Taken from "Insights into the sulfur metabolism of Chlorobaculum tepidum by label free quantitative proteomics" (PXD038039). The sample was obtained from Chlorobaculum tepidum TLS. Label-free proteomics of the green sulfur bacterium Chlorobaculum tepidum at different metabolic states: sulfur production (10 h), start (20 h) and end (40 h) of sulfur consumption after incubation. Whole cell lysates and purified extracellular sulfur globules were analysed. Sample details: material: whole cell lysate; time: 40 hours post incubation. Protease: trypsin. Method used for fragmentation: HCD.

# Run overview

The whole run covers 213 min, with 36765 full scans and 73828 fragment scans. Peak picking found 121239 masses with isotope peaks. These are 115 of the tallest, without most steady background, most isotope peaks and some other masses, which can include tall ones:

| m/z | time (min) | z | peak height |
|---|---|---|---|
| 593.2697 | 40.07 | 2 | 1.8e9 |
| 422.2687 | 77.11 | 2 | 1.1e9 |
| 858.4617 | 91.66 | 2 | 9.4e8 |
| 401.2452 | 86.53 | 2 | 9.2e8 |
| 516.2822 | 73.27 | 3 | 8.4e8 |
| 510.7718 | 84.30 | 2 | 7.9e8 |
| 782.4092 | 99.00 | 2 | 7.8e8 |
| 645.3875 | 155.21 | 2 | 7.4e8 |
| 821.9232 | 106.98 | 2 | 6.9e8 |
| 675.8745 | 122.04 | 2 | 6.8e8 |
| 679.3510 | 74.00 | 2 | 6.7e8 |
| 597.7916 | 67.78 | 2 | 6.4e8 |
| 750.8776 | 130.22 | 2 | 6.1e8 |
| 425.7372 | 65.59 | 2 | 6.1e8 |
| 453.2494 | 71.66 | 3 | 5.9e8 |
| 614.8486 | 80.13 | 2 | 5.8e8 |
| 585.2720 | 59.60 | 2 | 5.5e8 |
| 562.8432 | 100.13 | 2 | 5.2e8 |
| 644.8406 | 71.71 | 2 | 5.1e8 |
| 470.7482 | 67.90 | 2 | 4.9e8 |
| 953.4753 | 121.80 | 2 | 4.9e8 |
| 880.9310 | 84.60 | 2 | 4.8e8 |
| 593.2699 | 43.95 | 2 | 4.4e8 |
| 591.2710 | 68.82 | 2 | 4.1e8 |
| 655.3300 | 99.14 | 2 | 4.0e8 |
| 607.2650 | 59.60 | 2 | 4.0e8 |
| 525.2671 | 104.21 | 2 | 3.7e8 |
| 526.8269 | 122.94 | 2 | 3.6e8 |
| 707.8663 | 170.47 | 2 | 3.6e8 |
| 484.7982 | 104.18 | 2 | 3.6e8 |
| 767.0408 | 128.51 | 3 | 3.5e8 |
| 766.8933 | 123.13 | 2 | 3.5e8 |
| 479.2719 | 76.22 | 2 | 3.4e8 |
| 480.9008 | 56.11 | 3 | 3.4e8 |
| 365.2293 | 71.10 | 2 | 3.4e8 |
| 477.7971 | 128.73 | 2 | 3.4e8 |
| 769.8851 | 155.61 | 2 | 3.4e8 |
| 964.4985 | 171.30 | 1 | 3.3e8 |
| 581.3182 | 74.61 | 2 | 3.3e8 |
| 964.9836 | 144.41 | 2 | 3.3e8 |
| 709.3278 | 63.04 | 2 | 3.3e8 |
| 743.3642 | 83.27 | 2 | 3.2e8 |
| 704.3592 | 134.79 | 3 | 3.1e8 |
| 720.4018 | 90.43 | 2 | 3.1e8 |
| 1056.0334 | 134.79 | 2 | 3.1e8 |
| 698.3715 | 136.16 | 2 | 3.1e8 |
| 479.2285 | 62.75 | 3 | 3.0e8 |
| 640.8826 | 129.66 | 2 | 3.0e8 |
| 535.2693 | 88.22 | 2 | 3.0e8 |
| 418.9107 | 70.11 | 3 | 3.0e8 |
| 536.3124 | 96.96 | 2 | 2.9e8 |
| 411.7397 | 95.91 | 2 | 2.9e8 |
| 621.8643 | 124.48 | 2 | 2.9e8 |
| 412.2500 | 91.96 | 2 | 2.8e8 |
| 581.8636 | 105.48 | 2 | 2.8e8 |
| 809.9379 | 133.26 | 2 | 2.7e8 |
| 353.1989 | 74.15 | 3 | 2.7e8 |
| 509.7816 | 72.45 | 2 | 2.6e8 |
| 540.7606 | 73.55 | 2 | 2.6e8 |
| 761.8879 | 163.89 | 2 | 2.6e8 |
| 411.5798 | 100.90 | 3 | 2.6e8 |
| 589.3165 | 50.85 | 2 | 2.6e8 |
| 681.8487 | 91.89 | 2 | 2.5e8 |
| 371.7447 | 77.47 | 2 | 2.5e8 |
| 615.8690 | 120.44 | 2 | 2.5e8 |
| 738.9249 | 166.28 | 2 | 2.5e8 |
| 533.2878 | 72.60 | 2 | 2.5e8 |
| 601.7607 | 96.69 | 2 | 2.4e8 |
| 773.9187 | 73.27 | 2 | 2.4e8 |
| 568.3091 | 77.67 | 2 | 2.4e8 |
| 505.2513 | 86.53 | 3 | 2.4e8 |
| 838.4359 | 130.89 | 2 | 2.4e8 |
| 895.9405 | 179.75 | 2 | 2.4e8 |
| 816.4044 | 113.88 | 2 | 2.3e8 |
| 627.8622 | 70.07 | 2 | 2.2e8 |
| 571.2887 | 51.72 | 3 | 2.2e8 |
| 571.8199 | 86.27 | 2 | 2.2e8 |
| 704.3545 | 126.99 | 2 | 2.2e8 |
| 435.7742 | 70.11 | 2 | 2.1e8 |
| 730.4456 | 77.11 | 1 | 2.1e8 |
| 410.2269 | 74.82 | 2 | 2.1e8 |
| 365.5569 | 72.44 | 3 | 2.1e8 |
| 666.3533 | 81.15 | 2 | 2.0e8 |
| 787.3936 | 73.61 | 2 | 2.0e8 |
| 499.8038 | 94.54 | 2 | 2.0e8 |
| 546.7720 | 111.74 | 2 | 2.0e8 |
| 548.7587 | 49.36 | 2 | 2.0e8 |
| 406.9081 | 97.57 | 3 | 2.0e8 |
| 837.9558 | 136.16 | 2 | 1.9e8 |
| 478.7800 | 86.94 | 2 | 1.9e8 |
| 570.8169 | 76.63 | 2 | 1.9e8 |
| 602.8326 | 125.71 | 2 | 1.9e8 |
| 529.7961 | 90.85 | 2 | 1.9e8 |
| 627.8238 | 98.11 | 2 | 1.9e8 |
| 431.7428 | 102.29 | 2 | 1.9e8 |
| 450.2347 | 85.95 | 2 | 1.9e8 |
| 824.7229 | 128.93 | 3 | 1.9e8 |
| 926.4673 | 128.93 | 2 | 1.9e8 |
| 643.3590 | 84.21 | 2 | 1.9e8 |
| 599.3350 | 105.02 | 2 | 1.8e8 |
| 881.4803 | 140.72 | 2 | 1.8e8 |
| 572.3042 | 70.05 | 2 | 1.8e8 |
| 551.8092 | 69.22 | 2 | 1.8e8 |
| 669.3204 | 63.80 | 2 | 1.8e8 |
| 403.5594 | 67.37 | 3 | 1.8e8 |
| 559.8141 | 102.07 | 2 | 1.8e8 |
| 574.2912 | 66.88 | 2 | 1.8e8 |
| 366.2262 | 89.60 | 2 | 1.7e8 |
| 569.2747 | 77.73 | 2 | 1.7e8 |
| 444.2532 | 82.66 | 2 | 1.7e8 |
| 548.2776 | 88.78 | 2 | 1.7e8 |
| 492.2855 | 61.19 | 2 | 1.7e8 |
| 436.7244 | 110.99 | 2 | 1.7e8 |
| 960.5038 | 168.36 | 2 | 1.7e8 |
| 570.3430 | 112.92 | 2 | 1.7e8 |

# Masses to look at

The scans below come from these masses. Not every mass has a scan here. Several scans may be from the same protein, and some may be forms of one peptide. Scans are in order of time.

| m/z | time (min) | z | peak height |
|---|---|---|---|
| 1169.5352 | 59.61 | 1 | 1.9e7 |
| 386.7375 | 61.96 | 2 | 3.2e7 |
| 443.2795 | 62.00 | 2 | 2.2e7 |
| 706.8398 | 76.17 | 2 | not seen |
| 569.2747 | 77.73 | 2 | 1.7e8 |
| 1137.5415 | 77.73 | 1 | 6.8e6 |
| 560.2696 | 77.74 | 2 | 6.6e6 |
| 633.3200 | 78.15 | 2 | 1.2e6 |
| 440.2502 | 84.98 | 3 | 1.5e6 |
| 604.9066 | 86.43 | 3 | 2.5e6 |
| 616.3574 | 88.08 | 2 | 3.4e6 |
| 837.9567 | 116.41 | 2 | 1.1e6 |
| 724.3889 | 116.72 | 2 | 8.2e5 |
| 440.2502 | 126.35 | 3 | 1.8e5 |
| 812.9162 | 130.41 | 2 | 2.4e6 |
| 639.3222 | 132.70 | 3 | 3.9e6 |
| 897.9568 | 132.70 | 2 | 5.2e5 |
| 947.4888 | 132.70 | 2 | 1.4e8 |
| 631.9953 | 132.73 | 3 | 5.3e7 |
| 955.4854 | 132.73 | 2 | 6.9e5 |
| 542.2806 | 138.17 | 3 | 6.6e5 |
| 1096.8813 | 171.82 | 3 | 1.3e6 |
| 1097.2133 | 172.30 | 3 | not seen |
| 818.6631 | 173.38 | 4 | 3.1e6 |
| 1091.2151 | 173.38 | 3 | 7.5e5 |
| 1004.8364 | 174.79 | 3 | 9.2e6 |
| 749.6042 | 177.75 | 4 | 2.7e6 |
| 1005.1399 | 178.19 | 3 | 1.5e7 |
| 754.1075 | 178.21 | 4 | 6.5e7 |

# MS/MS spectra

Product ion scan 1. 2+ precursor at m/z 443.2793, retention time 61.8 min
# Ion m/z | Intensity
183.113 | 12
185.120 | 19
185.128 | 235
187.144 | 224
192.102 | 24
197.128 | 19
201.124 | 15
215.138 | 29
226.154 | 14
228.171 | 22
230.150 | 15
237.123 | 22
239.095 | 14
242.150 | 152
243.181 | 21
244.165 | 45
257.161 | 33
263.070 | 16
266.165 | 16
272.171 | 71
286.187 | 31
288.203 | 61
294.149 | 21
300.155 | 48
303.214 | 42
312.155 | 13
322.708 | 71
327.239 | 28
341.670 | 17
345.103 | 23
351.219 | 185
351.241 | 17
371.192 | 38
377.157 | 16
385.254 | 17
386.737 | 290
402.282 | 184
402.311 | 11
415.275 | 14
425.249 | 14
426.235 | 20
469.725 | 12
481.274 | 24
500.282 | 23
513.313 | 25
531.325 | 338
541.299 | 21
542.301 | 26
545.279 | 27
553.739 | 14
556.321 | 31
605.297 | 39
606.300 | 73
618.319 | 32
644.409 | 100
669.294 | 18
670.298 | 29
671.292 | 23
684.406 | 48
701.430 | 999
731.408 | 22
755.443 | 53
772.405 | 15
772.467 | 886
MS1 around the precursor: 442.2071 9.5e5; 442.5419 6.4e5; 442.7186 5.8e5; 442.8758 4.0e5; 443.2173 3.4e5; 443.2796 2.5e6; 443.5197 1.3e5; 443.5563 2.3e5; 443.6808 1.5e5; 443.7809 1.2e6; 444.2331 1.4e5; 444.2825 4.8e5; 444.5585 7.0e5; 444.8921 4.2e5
Labelled peaks: 185.128 (b2) | 228.171 (VK internal) | 242.150 (b3) | 257.161 (y4-H2O^2) | 266.165 (y4^2) | 286.187 (y2-NH3) | 300.155 (GLE internal) | 303.214 (y2) | 322.708 (y5^2) | 351.219 (y6^2) | 371.192 (AGLE internal) | 385.254 (y3-NH3) | 386.737 (y7^2) | 402.282 (y3) | 513.313 (y4-H2O) | 531.325 (y4) | 644.409 (y5) | 684.406 (y6-NH3) | 701.430 (y6) | 755.443 (y7-NH3) | 772.467 (y7)
Best hit: IAGLEVKR - 99%
From: Chaperone protein DnaK (dnaK, Q8KEP3)

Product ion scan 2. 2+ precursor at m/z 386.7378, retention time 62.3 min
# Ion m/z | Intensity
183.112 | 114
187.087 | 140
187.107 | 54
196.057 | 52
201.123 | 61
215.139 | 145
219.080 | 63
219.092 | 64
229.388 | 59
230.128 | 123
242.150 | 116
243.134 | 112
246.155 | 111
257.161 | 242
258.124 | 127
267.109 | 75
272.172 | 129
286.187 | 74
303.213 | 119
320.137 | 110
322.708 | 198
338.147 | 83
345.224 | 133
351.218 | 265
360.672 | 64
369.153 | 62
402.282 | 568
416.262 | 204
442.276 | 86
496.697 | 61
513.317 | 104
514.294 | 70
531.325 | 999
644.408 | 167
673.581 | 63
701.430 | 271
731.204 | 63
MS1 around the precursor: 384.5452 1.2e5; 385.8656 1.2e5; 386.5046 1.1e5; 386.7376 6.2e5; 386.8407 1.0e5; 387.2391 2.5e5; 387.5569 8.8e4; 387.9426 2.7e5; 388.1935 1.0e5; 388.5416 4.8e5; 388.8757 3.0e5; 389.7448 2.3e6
Relative to scan 1, the neutral mass is about 113.08 Da lighter. Recurring here: that scan's y2, y3, y4, y5, y5^2, y6 and y6^2.
Labelled peaks: 215.139 (LE-CO internal) | 242.150 (b3) | 243.134 (LE internal) | 257.161 (y4-H2O^2) | 286.187 (y2-NH3) | 303.213 (y2) | 322.708 (y5^2) | 351.218 (y6^2) | 402.282 (y3) | 513.317 (y4-H2O) | 514.294 (y4-NH3) | 531.325 (y4) | 644.408 (y5) | 701.430 (y6)
Best hit: AGLEVKR - 99%
From: Chaperone protein DnaK (dnaK, Q8KEP3)

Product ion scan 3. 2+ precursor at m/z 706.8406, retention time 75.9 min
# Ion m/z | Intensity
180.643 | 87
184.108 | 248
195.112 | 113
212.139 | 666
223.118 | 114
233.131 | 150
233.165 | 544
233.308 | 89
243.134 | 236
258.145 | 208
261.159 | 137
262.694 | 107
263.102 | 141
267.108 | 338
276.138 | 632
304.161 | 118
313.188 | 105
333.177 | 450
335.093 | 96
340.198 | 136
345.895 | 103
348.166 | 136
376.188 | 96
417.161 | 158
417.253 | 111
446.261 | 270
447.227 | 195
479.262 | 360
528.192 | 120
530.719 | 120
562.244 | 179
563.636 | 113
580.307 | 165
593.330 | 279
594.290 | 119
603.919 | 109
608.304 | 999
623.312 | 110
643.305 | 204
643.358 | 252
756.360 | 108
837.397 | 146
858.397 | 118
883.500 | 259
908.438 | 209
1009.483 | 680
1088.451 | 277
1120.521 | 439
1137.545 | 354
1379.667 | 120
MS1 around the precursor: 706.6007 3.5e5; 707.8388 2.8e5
Labelled peaks: 212.139 (b2-CH4SO) | 258.145 (y2-H2O) | 276.138 (b2) | 333.177 (y3) | 340.198 (b3-CH4SO) | 376.188 (DFL internal) | 417.161 (TAED internal) | 446.261 (y4) | 447.227 (FLGE internal) | 593.330 (y5) | 837.397 (y7) | 908.438 (y8) | 1009.483 (y9) | 1120.521 (y10-NH3)
Best hit: M(+15.99)KQTAEDFLGEK - 99%
From: Chaperone protein DnaK (dnaK, Q8KEP3)

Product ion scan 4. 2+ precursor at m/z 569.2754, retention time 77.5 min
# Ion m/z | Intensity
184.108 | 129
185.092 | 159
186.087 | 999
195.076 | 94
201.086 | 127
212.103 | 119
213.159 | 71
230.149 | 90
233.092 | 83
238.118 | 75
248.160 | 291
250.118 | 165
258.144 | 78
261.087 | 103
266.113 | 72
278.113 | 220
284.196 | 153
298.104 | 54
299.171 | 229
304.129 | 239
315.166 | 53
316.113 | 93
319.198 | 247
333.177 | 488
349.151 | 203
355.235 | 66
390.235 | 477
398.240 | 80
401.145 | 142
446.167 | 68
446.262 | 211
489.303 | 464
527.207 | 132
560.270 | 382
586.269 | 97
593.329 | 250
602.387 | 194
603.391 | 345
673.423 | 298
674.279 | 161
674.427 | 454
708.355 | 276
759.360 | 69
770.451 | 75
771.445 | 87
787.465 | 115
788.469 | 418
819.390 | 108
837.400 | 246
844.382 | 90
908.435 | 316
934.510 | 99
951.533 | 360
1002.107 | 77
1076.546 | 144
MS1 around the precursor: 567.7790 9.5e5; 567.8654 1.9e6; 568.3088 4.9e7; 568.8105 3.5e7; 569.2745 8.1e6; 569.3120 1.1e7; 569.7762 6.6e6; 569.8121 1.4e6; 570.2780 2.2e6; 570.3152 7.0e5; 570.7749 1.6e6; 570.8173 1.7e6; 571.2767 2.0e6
Compared with scan 3, this peptide measures about 275.13 Da lighter. Shared peaks include that scan's y3, y4, y5, y7 and y8.
Labelled peaks: 212.103 (b2-H2O) | 258.144 (y2-H2O) | 298.104 (AED-H2O internal) | 315.166 (y3-H2O) | 316.113 (AED internal) | 333.177 (y3) | 446.262 (y4) | 527.207 (b5-H2O) | 560.270 (p-H2O^2) | 593.329 (y5) | 674.279 (b6-H2O) | 708.355 (y6) | 819.390 (y7-H2O) | 837.400 (y7) | 844.382 (b8-H2O) | 908.435 (y8)
Best hit: QTAEDFLGEK - 99%
From: Chaperone protein DnaK (dnaK, Q8KEP3)
Likely co-fragmented peptide: ANYNALVAATK (2+), giving 186.087 (b2) | 248.160 (y2) | 319.198 (y3) | 349.151 (b3) | 390.235 (y4) | 489.303 (y5) | 602.387 (y6) | 673.423 (y7) | 787.465 (y8)

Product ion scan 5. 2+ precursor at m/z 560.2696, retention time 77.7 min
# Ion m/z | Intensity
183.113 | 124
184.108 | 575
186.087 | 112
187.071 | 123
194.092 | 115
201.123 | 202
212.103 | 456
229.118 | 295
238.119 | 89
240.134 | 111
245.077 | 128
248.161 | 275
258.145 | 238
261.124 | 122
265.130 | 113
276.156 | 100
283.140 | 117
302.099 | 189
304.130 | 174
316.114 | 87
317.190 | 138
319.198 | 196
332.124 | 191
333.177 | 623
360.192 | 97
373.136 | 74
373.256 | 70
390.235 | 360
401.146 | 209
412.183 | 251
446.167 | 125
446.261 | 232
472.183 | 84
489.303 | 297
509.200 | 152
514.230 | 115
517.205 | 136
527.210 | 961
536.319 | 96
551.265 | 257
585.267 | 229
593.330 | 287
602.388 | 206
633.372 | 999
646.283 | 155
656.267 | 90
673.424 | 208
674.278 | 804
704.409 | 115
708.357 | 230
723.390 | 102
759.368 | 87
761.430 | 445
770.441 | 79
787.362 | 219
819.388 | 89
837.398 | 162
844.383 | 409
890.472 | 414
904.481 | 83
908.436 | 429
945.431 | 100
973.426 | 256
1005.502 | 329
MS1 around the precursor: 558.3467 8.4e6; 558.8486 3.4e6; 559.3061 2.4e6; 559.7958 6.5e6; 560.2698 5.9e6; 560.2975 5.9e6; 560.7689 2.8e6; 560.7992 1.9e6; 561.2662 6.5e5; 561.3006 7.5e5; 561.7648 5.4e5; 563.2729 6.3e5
Relative to scan 4, the neutral mass is about 18.01 Da lighter. Shared peaks include scan 4's y3, y4, y5, y6, y7 and y8.
Labelled peaks: 184.108 (a2) | 187.071 (GE internal) | 194.092 (b2-H2O) | 212.103 (b2) | 245.077 (ED internal) | 258.145 (y2-H2O) | 265.130 (b3-H2O) | 276.156 (y2) | 283.140 (b3) | 316.114 (AED internal) | 333.177 (y3) | 412.183 (b4) | 446.261 (y4) | 509.200 (b5-H2O) | 527.210 (b5) | 551.265 (p-H2O^2) | 593.330 (y5) | 646.283 (a6) | 656.267 (b6-H2O) | 674.278 (b6) | 708.357 (y6) | 759.368 (a7) | 787.362 (b7) | 819.388 (y7-H2O) | 837.398 (y7) | 844.383 (b8) | 908.436 (y8) | 945.431 (a9) | 973.426 (b9)
Best hit: QT(-18.01)AEDFLGEK - 90%
From: Chaperone protein DnaK (dnaK, Q8KEP3)

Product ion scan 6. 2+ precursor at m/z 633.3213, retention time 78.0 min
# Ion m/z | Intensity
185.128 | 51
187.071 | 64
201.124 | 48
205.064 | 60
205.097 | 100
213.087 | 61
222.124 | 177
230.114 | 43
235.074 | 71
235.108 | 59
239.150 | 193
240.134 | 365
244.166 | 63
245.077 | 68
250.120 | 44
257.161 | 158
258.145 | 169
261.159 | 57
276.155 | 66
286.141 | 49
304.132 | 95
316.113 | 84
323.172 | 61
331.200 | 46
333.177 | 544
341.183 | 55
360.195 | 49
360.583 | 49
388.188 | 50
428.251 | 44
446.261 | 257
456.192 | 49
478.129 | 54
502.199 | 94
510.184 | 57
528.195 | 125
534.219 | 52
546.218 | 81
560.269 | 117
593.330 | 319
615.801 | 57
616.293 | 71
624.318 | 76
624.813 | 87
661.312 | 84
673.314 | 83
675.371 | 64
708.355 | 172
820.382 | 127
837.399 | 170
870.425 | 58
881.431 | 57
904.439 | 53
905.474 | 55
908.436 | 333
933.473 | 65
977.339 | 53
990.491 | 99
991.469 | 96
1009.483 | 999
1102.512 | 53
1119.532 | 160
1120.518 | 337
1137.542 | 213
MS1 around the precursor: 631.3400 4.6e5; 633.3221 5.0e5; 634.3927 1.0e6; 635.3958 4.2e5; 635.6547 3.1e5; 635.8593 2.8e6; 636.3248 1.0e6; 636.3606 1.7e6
Compared with scan 4, this peptide measures about 128.09 Da heavier. Shared peaks include scan 4's y3, y4, y5, y6, y7 and y8.
Labelled peaks: 187.071 (GE internal) | 230.114 (QT internal) | 239.150 (b2-H2O) | 240.134 (b2-NH3) | 245.077 (ED internal) | 257.161 (b2) | 258.145 (y2-H2O) | 261.159 (FL internal) | 276.155 (y2) | 316.113 (AED internal) | 333.177 (y3) | 341.183 (b3-NH3) | 428.251 (y4-H2O) | 446.261 (y4) | 560.269 (b10^2) | 593.330 (y5) | 624.318 (p-H2O^2) | 624.813 (p-NH3^2) | 673.314 (b6) | 708.355 (y6) | 820.382 (b7) | 837.399 (y7) | 905.474 (a8) | 908.436 (y8) | 933.473 (b8) | 990.491 (b9) | 991.469 (y9-H2O) | 1009.483 (y9) | 1102.512 (b10-NH3) | 1119.532 (b10) | 1120.518 (y10-NH3) | 1137.542 (y10)
Best hit: KQTAEDFLGEK - 99%
From: Chaperone protein DnaK (dnaK, Q8KEP3)

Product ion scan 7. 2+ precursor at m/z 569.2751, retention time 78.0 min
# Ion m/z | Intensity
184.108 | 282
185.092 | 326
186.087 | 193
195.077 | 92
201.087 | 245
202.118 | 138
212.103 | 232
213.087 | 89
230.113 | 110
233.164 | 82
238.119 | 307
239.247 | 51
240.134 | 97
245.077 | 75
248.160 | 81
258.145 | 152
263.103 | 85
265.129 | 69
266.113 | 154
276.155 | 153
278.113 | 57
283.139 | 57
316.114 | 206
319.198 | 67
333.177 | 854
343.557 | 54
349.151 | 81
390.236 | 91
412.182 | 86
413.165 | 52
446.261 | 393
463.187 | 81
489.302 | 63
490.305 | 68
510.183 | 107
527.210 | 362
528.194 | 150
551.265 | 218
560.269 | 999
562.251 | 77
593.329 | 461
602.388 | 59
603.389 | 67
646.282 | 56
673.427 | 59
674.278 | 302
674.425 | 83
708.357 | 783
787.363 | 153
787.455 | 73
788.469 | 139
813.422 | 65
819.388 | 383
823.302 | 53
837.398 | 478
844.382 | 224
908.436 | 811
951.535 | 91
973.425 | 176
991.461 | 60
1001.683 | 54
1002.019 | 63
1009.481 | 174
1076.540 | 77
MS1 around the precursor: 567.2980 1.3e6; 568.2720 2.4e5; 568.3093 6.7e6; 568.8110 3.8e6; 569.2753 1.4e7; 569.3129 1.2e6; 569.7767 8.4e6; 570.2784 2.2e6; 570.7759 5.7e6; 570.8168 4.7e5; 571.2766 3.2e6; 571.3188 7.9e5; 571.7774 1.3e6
The same precursor as scan 4. Recurring here: scan 4's y3, y4, y5, y6, y7 and y8.
Labelled peaks: 201.087 (AE internal) | 202.118 (a2) | 212.103 (b2-H2O) | 213.087 (b2-NH3) | 230.113 (b2) | 245.077 (ED internal) | 258.145 (y2-H2O) | 263.103 (DF internal) | 276.155 (y2) | 283.139 (b3-H2O) | 316.114 (AED internal) | 333.177 (y3) | 412.182 (b4-H2O) | 413.165 (b4-NH3) | 446.261 (y4) | 527.210 (b5-H2O) | 528.194 (b5-NH3) | 560.269 (p-H2O^2) | 593.329 (y5) | 674.278 (b6-H2O) | 708.357 (y6) | 787.363 (b7-H2O) | 819.388 (y7-H2O) | 837.398 (y7) | 844.382 (b8-H2O) | 908.436 (y8) | 973.425 (b9-H2O) | 1009.481 (y9)
Best hit: QTAEDFLGEK - 99%
From: Chaperone protein DnaK (dnaK, Q8KEP3)
Likely co-fragmented peptide: ANYNALVAATK (2+), giving 186.087 (b2) | 248.160 (y2) | 319.198 (y3) | 349.151 (b3) | 390.236 (y4) | 489.302 (y5) | 602.388 (y6) | 673.427 (y7)

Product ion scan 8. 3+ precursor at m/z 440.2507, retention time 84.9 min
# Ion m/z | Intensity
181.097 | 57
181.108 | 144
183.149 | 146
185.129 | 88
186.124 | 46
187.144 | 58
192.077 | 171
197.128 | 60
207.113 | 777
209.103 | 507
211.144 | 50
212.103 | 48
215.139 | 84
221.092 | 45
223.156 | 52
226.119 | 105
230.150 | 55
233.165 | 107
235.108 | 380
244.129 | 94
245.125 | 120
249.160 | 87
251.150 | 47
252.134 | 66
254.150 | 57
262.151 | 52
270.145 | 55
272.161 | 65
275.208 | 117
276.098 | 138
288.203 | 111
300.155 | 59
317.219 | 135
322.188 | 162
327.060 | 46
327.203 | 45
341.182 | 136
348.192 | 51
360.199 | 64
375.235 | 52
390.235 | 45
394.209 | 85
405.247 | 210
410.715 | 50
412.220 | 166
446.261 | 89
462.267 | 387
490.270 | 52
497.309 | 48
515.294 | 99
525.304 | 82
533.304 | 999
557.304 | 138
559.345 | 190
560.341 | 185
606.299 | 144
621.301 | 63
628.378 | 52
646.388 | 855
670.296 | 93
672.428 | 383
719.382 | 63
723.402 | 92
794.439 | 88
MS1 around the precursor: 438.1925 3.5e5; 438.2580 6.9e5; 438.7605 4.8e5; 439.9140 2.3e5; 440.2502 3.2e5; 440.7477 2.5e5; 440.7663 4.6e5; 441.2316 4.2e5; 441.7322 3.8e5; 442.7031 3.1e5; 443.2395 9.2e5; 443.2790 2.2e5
Labelled peaks: 181.097 (b2-H2O) | 252.134 (b3-H2O) | 270.145 (b3) | 272.161 (y5-NH3^2) | 275.208 (y2) | 341.182 (b4) | 390.235 (y3) | 394.209 (b5-H2O) | 412.220 (b5) | 497.309 (a6) | 525.304 (b6) | 560.341 (y5) | 723.402 (y6) | 794.439 (y7)
Best hit: PTAAALAYGLDKK - 90%
From: Chaperone protein DnaK (dnaK, Q8KEP3)

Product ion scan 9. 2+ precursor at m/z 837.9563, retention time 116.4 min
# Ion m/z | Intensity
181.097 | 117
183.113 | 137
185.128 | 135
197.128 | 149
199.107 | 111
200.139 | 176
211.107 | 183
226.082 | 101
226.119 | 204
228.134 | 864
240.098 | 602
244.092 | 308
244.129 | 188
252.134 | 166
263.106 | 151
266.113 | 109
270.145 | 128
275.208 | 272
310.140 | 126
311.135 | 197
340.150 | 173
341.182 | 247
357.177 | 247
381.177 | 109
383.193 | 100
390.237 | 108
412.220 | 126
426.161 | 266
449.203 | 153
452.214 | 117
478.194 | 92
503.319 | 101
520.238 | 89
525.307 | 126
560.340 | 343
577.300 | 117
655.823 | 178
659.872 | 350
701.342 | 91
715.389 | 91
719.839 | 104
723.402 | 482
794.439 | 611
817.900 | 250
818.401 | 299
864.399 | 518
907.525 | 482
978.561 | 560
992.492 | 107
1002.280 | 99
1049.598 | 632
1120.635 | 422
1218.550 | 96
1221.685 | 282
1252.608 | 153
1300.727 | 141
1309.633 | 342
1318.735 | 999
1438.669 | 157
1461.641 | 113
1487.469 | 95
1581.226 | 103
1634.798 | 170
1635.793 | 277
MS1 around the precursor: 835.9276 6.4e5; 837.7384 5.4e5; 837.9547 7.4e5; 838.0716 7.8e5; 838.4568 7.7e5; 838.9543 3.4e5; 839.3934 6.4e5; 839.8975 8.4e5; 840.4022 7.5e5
Against scan 8, this peptide measures about 356.17 Da heavier. Recurring here: that scan's y2, y3, y5, y6 and y7.
Labelled peaks: 181.097 (PT-H2O internal) | 185.128 (AL internal) | 199.107 (PT internal) | 200.139 (a2) | 211.107 (b2-NH3) | 226.082 (NE-H2O internal) | 228.134 (b2) | 244.092 (NE internal) | 244.129 (DK internal) | 252.134 (PTA-H2O internal) | 270.145 (PTA internal) | 275.208 (y2) | 340.150 (b3-NH3) | 341.182 (PTAA internal) | 357.177 (b3) | 390.237 (y3) | 412.220 (PTAAA internal) | 449.203 (YGLD internal) | 503.319 (y4) | 525.307 (y10^2) | 560.340 (y5) | 659.872 (y13^2) | 715.389 (y14-H2O^2) | 723.402 (y6) | 794.439 (y7) | 907.525 (y8) | 978.561 (y9) | 1049.598 (y10) | 1120.635 (y11) | 1221.685 (y12) | 1300.727 (y13-H2O) | 1318.735 (y13)
Best hit: INEPTAAALAYGLDKK - 99%
From: Chaperone protein DnaK (dnaK, Q8KEP3)

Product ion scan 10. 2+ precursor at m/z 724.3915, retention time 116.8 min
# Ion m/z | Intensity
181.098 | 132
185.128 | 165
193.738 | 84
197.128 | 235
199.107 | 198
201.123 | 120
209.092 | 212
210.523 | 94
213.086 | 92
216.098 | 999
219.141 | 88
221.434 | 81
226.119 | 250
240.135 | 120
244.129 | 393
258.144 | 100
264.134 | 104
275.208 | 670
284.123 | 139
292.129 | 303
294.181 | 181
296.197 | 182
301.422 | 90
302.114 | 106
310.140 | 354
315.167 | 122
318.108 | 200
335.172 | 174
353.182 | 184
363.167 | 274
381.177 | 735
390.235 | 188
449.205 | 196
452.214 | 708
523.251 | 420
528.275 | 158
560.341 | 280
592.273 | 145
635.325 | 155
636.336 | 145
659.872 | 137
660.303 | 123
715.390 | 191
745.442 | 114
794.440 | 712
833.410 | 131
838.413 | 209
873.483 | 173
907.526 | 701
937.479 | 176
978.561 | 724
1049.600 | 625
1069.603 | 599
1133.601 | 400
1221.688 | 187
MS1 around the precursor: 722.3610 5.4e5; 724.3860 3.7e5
Relative to scan 8, this peptide measures about 129.04 Da heavier. Shared peaks include that scan's y2, y3, y5 and y7.
Labelled peaks: 185.128 (AL internal) | 199.107 (a2) | 209.092 (b2-H2O) | 244.129 (DK internal) | 275.208 (y2) | 292.129 (AYG internal) | 310.140 (b3-H2O) | 315.167 (TAAA internal) | 381.177 (b4-H2O) | 390.235 (y3) | 449.205 (YGLD internal) | 452.214 (b5-H2O) | 523.251 (b6-H2O) | 560.341 (y5) | 636.336 (b7-H2O) | 659.872 (y13^2) | 715.390 (p-H2O^2) | 794.440 (y7) | 907.526 (y8) | 978.561 (y9) | 1049.600 (y10) | 1221.688 (y12)
Best hit: EPTAAALAYGLDKK - 99%
From: Chaperone protein DnaK (dnaK, Q8KEP3)

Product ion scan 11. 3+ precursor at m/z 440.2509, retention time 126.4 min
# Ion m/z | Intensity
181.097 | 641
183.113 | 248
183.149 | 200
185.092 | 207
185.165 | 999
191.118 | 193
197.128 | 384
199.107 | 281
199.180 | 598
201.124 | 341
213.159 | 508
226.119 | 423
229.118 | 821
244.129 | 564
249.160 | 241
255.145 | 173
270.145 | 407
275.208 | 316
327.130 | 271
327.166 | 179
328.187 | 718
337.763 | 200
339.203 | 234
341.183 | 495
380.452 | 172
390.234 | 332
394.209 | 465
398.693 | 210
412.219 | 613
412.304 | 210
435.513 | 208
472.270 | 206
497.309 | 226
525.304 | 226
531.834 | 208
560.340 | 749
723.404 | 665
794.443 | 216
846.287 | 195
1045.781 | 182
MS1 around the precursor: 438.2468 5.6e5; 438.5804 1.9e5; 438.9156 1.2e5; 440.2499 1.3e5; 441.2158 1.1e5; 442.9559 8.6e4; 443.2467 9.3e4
Same precursor as scan 8, but 41 min later. Shared peaks include that scan's b4, b5, b6, y2, y3, y5, y6 and y7.
Labelled peaks: 181.097 (b2-H2O) | 199.107 (b2) | 226.119 (TAA-H2O internal) | 244.129 (TAA internal) | 270.145 (b3) | 275.208 (y2) | 341.183 (b4) | 390.234 (y3) | 394.209 (b5-H2O) | 412.219 (b5) | 497.309 (a6) | 525.304 (b6) | 560.340 (y5) | 723.404 (y6) | 794.443 (y7)
Best hit: PTAAALAYGLDKK - 99%
From: Chaperone protein DnaK (dnaK, Q8KEP3)

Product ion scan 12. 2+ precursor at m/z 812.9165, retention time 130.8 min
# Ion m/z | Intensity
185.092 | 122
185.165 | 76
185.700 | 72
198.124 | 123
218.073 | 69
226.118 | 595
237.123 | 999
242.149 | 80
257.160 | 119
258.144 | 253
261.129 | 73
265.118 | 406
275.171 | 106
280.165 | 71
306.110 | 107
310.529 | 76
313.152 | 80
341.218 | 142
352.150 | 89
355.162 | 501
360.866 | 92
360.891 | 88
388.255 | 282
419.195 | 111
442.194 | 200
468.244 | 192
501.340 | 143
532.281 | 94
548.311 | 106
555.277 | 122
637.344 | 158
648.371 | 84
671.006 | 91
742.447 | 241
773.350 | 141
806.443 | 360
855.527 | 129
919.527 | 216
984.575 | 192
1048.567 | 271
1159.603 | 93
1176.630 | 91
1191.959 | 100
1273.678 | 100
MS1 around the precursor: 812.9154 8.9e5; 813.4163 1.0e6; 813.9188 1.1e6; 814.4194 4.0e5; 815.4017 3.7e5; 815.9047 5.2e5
Labelled peaks: 185.092 (SP internal) | 198.124 (PQ-CO internal) | 226.118 (PQ internal) | 237.123 (a2) | 242.149 (LQ internal) | 257.160 (y2-H2O) | 258.144 (y2-NH3) | 261.129 (M(+15.99)I internal) | 265.118 (b2) | 275.171 (y2) | 306.110 (SAM(+15.99) internal) | 313.152 (SPQ internal) | 352.150 (b3) | 355.162 (PQE internal) | 388.255 (y3) | 419.195 (ISAM(+15.99) internal) | 442.194 (SPQE internal) | 468.244 (PQEI internal) | 501.340 (y4) | 555.277 (PQEIS internal) | 637.344 (y11^2) | 648.371 (y5) | 742.447 (y7-CH4SO) | 806.443 (y7) | 855.527 (y8-CH4SO) | 919.527 (y8) | 984.575 (y9-CH4SO) | 1048.567 (y9) | 1159.603 (y10-NH3) | 1176.630 (y10) | 1273.678 (y11)
Best hit: TYSPQEISAM(+15.99)ILQK - 99%
From: Chaperone protein DnaK (dnaK, Q8KEP3)

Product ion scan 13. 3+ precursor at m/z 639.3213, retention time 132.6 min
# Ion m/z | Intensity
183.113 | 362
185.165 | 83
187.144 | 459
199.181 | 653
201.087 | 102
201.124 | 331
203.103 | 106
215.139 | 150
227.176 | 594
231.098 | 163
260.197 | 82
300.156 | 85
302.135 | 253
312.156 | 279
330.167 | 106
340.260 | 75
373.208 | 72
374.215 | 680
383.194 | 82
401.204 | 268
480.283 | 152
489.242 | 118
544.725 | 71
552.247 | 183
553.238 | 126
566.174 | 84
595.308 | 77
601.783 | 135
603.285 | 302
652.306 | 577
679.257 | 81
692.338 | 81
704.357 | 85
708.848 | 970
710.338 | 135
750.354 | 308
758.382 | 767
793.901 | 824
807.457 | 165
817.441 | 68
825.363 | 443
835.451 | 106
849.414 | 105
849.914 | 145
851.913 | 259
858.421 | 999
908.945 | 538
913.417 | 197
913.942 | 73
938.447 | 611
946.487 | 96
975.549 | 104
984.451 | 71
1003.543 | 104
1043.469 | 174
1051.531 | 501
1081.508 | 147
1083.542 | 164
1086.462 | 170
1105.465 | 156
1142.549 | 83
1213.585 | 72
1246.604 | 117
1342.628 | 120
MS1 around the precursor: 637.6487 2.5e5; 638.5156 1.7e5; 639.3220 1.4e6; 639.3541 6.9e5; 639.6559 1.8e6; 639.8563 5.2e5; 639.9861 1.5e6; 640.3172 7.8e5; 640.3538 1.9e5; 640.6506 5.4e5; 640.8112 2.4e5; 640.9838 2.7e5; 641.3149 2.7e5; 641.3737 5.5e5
Labelled peaks: none
Best hit: unidentified

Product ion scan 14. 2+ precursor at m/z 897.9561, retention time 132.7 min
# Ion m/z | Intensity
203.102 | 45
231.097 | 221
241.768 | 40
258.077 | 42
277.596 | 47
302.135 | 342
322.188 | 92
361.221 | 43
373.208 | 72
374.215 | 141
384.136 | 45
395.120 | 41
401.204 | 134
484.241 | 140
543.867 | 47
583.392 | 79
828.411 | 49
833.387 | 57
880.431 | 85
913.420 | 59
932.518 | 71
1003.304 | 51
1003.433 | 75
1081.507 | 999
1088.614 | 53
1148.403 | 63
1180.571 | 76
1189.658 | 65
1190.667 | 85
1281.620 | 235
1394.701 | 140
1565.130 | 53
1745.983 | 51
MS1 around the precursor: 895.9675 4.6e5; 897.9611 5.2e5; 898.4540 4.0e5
Labelled peaks: 203.102 (a2) | 231.097 (b2) | 302.135 (b3) | 373.208 (a4) | 374.215 (y3) | 401.204 (b4) | 913.420 (y7) | 1081.507 (y9) | 1180.571 (y10) | 1281.620 (y11) | 1394.701 (y12)
Best hit: TEAVITVPAYFNDAQR - 99%
From: Chaperone protein DnaK (dnaK, Q8KEP3)

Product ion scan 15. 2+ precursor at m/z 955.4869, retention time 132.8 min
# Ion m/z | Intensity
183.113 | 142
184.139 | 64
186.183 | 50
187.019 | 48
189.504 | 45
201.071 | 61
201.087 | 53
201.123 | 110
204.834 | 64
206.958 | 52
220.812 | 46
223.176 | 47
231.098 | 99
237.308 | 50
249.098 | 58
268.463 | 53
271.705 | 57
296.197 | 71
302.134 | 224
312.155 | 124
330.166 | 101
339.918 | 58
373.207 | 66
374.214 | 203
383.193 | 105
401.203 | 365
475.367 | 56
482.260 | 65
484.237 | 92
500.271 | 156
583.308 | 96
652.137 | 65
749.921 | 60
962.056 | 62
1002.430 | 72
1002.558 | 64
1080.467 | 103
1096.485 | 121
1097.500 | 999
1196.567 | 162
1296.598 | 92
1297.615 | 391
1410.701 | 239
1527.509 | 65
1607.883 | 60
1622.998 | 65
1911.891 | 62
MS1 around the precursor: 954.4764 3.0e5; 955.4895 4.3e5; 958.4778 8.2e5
Labelled peaks: 183.113 (b2-H2O) | 201.087 (EA internal) | 201.123 (b2) | 231.098 (TE internal) | 302.134 (TEA internal) | 312.155 (b3-H2O) | 330.166 (b3) | 373.207 (a4) | 374.214 (y3) | 383.193 (b4-H2O) | 401.203 (b4) | 482.260 (b5-H2O) | 500.271 (b5) | 1080.467 (y9-NH3) | 1097.500 (y9) | 1196.567 (y10) | 1297.615 (y11) | 1410.701 (y12)
Best hit: VTEAVITVP(+15.99)AYFNDAQR - 70%
From: Chaperone protein DnaK (dnaK, Q8KEP3), if the peptide is right

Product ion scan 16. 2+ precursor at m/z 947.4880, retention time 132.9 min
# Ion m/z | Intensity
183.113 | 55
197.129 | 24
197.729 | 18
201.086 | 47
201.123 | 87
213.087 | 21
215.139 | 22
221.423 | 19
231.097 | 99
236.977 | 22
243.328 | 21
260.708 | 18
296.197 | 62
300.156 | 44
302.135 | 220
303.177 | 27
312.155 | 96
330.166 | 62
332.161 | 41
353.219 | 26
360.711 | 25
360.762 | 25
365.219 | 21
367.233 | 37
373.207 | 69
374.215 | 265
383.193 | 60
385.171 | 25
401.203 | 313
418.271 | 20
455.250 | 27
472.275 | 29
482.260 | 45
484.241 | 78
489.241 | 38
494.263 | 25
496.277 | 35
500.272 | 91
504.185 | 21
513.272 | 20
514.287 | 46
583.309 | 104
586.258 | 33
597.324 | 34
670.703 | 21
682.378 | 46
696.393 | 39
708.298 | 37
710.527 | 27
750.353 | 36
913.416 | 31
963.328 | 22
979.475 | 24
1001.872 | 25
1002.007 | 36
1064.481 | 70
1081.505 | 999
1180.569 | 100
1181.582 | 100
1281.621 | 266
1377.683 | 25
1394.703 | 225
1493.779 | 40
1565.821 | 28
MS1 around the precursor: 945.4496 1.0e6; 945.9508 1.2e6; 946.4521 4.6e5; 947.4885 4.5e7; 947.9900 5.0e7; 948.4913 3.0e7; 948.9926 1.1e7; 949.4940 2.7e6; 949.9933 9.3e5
Compared with scan 14, the neutral mass is about 99.06 Da heavier. The two peak together, so the shorter may have broken off the longer in the ion source. Recurring here: scan 14's y3, y7, y9, y10, y11 and y12. Moved by the same mass: that scan's b2 to 330.166 (b3 here), b3 to 401.203 (b4 here), b4 to 500.272 (b5 here).
Labelled peaks: 183.113 (b2-H2O) | 197.129 (VP internal) | 201.086 (EA internal) | 201.123 (b2) | 213.087 (TE-H2O internal) | 215.139 (IT internal) | 231.097 (TE internal) | 300.156 (EAV internal) | 302.135 (TEA internal) | 303.177 (y2) | 312.155 (b3-H2O) | 330.166 (b3) | 332.161 (PAY internal) | 373.207 (a4) | 374.215 (y3) | 383.193 (b4-H2O) | 401.203 (b4) | 472.275 (a5) | 482.260 (b5-H2O) | 489.241 (y4) | 500.272 (b5) | 586.258 (y5-NH3) | 696.393 (b7-H2O) | 708.298 (PAYFND internal) | 750.353 (y6) | 913.416 (y7) | 1064.481 (y9-NH3) | 1081.505 (y9) | 1180.569 (y10) | 1181.582 (y10 isotope) | 1281.621 (y11) | 1377.683 (y12-NH3) | 1394.703 (y12) | 1493.779 (y13)
Best hit: VTEAVITVPAYFNDAQR - 99%
From: Chaperone protein DnaK (dnaK, Q8KEP3)

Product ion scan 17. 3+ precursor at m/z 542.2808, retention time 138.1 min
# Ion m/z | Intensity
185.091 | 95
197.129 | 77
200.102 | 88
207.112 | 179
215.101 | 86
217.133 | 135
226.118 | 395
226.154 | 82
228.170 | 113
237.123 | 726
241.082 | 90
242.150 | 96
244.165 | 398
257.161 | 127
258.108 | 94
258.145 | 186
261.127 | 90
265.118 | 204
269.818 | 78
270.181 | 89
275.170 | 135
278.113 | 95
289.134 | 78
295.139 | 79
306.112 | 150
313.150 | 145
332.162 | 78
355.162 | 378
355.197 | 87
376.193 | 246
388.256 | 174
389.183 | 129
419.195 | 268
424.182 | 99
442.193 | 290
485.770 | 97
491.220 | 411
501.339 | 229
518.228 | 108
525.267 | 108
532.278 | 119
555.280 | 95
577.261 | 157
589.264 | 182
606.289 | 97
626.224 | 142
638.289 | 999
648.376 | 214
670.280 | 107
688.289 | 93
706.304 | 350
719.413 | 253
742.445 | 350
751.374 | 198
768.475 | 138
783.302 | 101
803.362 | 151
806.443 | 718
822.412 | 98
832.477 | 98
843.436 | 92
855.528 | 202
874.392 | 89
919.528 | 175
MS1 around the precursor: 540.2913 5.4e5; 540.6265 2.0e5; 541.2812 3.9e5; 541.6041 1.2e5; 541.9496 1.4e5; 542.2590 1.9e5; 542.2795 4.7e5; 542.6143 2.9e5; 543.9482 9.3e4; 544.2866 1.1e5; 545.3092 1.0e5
The same neutral mass as scan 12, in a different charge state, but 7 min later. Shared peaks include that scan's b2, y2, y3, y4, y5, y7 and y8.
Labelled peaks: 237.123 (a2) | 257.161 (y2-H2O) | 258.145 (y2-NH3) | 265.118 (b2) | 275.170 (y2) | 295.139 (SPQ-H2O internal) | 306.112 (SAM(+15.99) internal) | 313.150 (SPQ internal) | 332.162 (AM(+15.99)I internal) | 355.162 (PQE internal) | 388.256 (y3) | 419.195 (ISAM(+15.99) internal) | 442.193 (SPQE internal) | 501.339 (y4) | 555.280 (PQEIS internal) | 577.261 (b5) | 648.376 (y5) | 688.289 (b6-H2O) | 706.304 (b6) | 719.413 (y6) | 742.445 (y7-CH4SO) | 806.443 (y7) | 855.528 (y8-CH4SO) | 919.528 (y8)
Best hit: TYSPQEISAM(+15.99)ILQK - 99%
From: Chaperone protein DnaK (dnaK, Q8KEP3)

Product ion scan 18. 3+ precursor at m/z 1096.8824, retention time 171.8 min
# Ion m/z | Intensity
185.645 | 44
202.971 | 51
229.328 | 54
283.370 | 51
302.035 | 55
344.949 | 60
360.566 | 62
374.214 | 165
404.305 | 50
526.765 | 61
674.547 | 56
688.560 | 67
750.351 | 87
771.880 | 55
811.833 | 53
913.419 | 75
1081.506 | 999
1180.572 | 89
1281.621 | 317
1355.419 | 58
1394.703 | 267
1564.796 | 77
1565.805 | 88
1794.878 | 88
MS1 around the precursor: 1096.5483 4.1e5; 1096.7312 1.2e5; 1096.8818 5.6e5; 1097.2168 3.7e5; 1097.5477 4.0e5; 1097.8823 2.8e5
Labelled peaks: 374.214 (y3) | 750.351 (y6) | 913.419 (y7) | 1081.506 (y9) | 1180.572 (y10) | 1281.621 (y11) | 1394.703 (y12) | 1564.796 (y14) | 1565.805 (y14 isotope)
Best hit: M(+15.99)KQTAEDFLGEKVTEAVITVPAYFNDAQR at M+1 - 90%
From: Chaperone protein DnaK (dnaK, Q8KEP3)

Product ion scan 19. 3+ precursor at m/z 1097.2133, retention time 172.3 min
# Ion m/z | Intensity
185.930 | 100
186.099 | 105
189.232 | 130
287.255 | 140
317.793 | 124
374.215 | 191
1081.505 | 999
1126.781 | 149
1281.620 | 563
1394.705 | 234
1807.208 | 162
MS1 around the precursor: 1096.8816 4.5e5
Labelled peaks: 374.215 (y3) | 1081.505 (y9) | 1281.620 (y11) | 1394.705 (y12)
Best hit: M(+15.99)KQTAEDFLGEKVTEAVITVPAYFNDAQR at M+2 - 60%
From: Chaperone protein DnaK (dnaK, Q8KEP3), if the peptide is right

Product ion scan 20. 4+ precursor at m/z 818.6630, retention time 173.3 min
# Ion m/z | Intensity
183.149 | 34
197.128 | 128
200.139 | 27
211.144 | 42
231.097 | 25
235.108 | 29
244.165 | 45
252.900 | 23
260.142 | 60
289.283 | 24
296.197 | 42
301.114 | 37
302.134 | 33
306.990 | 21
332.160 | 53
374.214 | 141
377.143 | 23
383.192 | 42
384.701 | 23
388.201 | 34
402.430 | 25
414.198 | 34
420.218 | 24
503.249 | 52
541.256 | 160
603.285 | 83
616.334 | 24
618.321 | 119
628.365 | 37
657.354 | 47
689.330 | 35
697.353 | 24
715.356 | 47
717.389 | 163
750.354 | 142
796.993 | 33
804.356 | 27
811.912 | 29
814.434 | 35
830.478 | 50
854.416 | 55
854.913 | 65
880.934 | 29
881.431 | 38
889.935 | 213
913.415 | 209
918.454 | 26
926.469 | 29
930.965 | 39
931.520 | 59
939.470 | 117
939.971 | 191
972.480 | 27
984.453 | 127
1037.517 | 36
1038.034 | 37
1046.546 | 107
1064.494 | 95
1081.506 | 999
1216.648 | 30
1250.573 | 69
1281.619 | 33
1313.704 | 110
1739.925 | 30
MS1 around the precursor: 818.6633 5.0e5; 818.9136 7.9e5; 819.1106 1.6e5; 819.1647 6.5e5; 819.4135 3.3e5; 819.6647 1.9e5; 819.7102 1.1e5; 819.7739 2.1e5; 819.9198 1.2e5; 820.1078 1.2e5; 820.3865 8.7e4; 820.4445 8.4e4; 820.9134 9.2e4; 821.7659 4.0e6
Compared with scan 16, this peptide measures about 1377.66 Da heavier. Recurring here: that scan's y3, y6, y7, y9 and y11.
Labelled peaks: 197.128 (VP internal) | 231.097 (TE internal) | 235.108 (AY internal) | 260.142 (b2) | 301.114 (NDA internal) | 302.134 (TAE internal) | 332.160 (PAY internal) | 374.214 (y3) | 377.143 (FND internal) | 388.201 (b3) | 541.256 (y9^2) | 603.285 (y5) | 689.330 (b6) | 750.354 (y6) | 804.356 (b7) | 854.416 (b15^2) | 854.913 (b15^2 isotope) | 880.934 (b16-H2O^2) | 881.431 (b16-H2O^2 isotope) | 889.935 (b16^2) | 913.415 (y7) | 939.470 (b17^2) | 939.971 (b17^2 isotope) | 984.453 (y8) | 1081.506 (y9) | 1250.573 (b11) | 1281.619 (y11)
Best hit: MKQTAEDFLGEKVTEAVITVPAYFNDAQR - 99%
From: Chaperone protein DnaK (dnaK, Q8KEP3)

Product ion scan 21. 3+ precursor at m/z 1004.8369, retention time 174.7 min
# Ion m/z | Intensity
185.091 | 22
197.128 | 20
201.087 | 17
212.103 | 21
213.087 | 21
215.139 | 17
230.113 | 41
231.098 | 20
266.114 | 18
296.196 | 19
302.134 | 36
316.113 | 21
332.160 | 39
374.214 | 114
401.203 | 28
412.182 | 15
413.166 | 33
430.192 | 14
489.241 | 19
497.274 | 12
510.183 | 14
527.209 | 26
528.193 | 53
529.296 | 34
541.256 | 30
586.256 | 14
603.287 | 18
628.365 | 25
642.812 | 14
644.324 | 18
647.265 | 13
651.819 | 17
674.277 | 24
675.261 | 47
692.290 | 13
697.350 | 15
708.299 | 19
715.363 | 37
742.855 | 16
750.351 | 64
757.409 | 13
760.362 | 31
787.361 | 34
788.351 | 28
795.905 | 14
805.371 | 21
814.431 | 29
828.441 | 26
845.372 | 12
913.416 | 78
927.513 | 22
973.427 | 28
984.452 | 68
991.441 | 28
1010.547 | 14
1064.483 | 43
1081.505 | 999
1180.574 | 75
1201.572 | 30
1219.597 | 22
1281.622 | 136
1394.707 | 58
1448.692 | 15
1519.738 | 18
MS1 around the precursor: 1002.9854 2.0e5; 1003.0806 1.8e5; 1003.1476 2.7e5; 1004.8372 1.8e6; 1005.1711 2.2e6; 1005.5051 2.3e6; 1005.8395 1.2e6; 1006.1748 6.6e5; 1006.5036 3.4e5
Against scan 20, the neutral mass is about 259.13 Da lighter. The peaks in common include that scan's y3, y5, y6, y7, y8, y9, y9^2 and y11. Shifted by that mass, divided by the ion's charge: scan 20's b6 to 430.192 (b4 here), b11 to 991.441 (b9 here), b16^2 to 760.362 (b14^2 here).
Labelled peaks: 197.128 (VP internal) | 201.087 (AE internal) | 212.103 (b2-H2O) | 213.087 (b2-NH3) | 215.139 (IT internal) | 230.113 (b2) | 231.098 (TE internal) | 302.134 (TAE internal) | 316.113 (AED internal) | 332.160 (PAY internal) | 374.214 (y3) | 401.203 (VTEA internal) | 412.182 (b4-H2O) | 413.166 (b4-NH3) | 430.192 (b4) | 489.241 (y4) | 527.209 (b5-H2O) | 528.193 (b5-NH3) | 541.256 (y9^2) | 586.256 (y5-NH3) | 603.287 (y5) | 651.819 (b12-NH3^2) | 674.277 (b6-H2O) | 675.261 (b6-NH3) | 692.290 (b6) | 708.299 (PAYFND internal) | 750.351 (y6) | 760.362 (b14^2) | 787.361 (b7-H2O) | 788.351 (b7-NH3) | 805.371 (b7) | 845.372 (b8-NH3) | 913.416 (y7) | 973.427 (b9-H2O) | 984.452 (y8) | 991.441 (b9) | 1064.483 (y9-NH3) | 1081.505 (y9) | 1180.574 (y10) | 1201.572 (b11-NH3) | 1281.622 (y11) | 1394.707 (y12) | 1448.692 (b13) | 1519.738 (b14)
Best hit: QTAEDFLGEKVTEAVITVPAYFNDAQR - 99%
From: Chaperone protein DnaK (dnaK, Q8KEP3)

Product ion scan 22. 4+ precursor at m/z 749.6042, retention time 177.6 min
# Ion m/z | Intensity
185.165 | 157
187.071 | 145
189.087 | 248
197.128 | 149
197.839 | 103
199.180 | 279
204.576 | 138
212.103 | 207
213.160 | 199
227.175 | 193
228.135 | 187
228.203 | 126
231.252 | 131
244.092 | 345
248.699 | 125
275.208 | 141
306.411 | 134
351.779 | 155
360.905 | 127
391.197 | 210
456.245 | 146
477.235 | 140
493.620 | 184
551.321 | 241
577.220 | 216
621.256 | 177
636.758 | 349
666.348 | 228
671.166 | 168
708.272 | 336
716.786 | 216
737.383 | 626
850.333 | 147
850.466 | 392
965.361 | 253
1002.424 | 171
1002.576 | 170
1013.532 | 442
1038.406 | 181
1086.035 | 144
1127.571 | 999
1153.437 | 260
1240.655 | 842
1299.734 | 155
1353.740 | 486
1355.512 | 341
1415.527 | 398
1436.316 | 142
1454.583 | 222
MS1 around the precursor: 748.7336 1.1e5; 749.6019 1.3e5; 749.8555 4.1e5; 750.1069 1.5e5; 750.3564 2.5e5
Labelled peaks: 185.165 (VI-CO internal) | 187.071 (AD internal) | 189.087 (b2) | 199.180 (II-CO internal) | 213.160 (VI internal) | 227.175 (II internal) | 228.135 (QV internal) | 244.092 (DQ internal) | 275.208 (y2) | 391.197 (INY internal) | 456.245 (DQVI internal) | 551.321 (y4) | 577.220 (b12^2) | 666.348 (y5) | 708.272 (b14^2) | 737.383 (y6) | 850.466 (y7) | 1013.532 (y8) | 1038.406 (b11) | 1127.571 (y9) | 1153.437 (b12) | 1240.655 (y10) | 1353.740 (y11) | 1415.527 (b14)
Best hit: STDGD(-18.01)THLGGDDFDQVIINYLADEFKK - 25%; or STDGDT(-18.01)HLGGDDFDQVIINYLADEFKK - 25%; or STD(-18.01)GDTHLGGDDFDQVIINYLADEFKK - 20%; or STDGDTHLGGD(-18.01)DFDQVIINYLADEFKK - 10%
From: Chaperone protein DnaK (dnaK, Q8KEP3), if the peptide is right

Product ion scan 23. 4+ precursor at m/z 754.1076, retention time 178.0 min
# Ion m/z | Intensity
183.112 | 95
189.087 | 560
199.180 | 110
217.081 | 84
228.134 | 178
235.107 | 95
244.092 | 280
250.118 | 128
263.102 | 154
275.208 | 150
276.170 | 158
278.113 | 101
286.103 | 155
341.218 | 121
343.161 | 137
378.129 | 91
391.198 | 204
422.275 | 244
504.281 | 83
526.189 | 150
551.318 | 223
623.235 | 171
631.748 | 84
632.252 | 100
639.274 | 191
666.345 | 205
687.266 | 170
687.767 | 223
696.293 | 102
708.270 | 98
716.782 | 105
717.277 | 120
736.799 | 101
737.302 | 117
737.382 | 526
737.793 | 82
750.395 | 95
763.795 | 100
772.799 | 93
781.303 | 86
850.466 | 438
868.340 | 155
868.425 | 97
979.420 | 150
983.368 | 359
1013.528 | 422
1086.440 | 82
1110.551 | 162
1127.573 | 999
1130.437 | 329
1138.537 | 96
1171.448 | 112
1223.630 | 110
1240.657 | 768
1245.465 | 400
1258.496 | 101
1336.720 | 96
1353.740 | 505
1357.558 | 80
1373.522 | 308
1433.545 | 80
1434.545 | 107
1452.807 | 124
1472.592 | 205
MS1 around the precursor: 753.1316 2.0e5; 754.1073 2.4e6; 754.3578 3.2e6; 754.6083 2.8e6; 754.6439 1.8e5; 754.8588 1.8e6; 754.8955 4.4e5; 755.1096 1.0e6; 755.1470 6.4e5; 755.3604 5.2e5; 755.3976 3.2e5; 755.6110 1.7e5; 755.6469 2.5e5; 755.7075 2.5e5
Labelled peaks: 189.087 (b2) | 217.081 (TD internal) | 228.134 (QV internal) | 235.107 (DF-CO internal) | 244.092 (DQ internal) | 250.118 (NY-CO internal) | 263.102 (DF internal) | 275.208 (y2) | 276.170 (FK internal) | 278.113 (NY internal) | 286.103 (b3-H2O) | 341.218 (QVI internal) | 343.161 (DQV internal) | 378.129 (DDF internal) | 391.198 (INY internal) | 422.275 (y3) | 504.281 (IINY internal) | 551.318 (y4) | 666.345 (y5) | 708.270 (b14-H2O^2) | 717.277 (b14^2) | 737.382 (y6) | 772.799 (b15-NH3^2) | 781.303 (b15^2) | 850.466 (y7) | 1013.528 (y8) | 1110.551 (y9-NH3) | 1127.573 (y9) | 1171.448 (b12) | 1223.630 (y10-NH3) | 1240.657 (y10) | 1336.720 (y11-NH3) | 1353.740 (y11) | 1433.545 (b14) | 1434.545 (b14 isotope) | 1452.807 (y12)
Best hit: STDGDTHLGGDDFDQVIINYLADEFKK - 99%
From: Chaperone protein DnaK (dnaK, Q8KEP3)

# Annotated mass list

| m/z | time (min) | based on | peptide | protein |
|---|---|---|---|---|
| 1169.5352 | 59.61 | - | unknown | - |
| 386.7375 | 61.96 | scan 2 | AGLEVKR | dnaK |
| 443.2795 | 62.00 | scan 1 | IAGLEVKR | dnaK |
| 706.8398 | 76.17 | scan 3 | M(+15.99)KQTAEDFLGEK | dnaK |
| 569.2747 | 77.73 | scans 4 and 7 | QTAEDFLGEK | dnaK |
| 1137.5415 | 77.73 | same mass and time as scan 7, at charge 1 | QTAEDFLGEK | dnaK |
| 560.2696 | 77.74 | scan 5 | QT(-18.01)AEDFLGEK | dnaK |
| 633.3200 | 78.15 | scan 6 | KQTAEDFLGEK | dnaK |
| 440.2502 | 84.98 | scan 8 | PTAAALAYGLDKK | dnaK |
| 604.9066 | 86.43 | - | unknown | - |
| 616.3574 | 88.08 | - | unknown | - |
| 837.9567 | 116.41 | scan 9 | INEPTAAALAYGLDKK | dnaK |
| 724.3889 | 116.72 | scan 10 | EPTAAALAYGLDKK | dnaK |
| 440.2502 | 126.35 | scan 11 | PTAAALAYGLDKK | dnaK |
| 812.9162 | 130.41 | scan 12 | TYSPQEISAM(+15.99)ILQK | dnaK |
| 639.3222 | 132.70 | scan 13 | unknown | - |
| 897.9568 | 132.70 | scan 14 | TEAVITVPAYFNDAQR | dnaK |
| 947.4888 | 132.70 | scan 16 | VTEAVITVPAYFNDAQR | dnaK |
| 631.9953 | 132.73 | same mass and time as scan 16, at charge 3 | VTEAVITVPAYFNDAQR | dnaK |
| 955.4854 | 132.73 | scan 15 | VTEAVITVP(+15.99)AYFNDAQR (uncertain) | dnaK, if the peptide is right |
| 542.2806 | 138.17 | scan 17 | TYSPQEISAM(+15.99)ILQK | dnaK |
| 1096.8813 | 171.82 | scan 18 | M(+15.99)KQTAEDFLGEKVTEAVITVPAYFNDAQR at M+1 | dnaK |
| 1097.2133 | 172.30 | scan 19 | M(+15.99)KQTAEDFLGEKVTEAVITVPAYFNDAQR at M+2 (uncertain) | dnaK, if the peptide is right |
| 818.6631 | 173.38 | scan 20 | MKQTAEDFLGEKVTEAVITVPAYFNDAQR | dnaK |
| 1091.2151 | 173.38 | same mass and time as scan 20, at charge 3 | MKQTAEDFLGEKVTEAVITVPAYFNDAQR | dnaK |
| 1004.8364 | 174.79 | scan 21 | QTAEDFLGEKVTEAVITVPAYFNDAQR | dnaK |
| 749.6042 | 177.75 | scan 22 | STDGD(-18.01)THLGGDDFDQVIINYLADEFKK (only a guess) | dnaK, if the peptide is right |
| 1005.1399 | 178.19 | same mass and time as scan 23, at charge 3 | STDGDTHLGGDDFDQVIINYLADEFKK | dnaK |
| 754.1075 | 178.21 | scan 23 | STDGDTHLGGDDFDQVIINYLADEFKK | dnaK |

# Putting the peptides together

- Scans 1, 2, 3, 4, 5, 6, 7, 8, 9, 10, 11, 12, 14, 16, 17, 18, 20, 21 and 23: 14 peptides of Chaperone protein DnaK (dnaK, Q8KEP3). These scans cover residues 106-148, 157-164, 166-181 and 213-239 of its 633 residues. Scans 15, 19 and 22 may belong here too.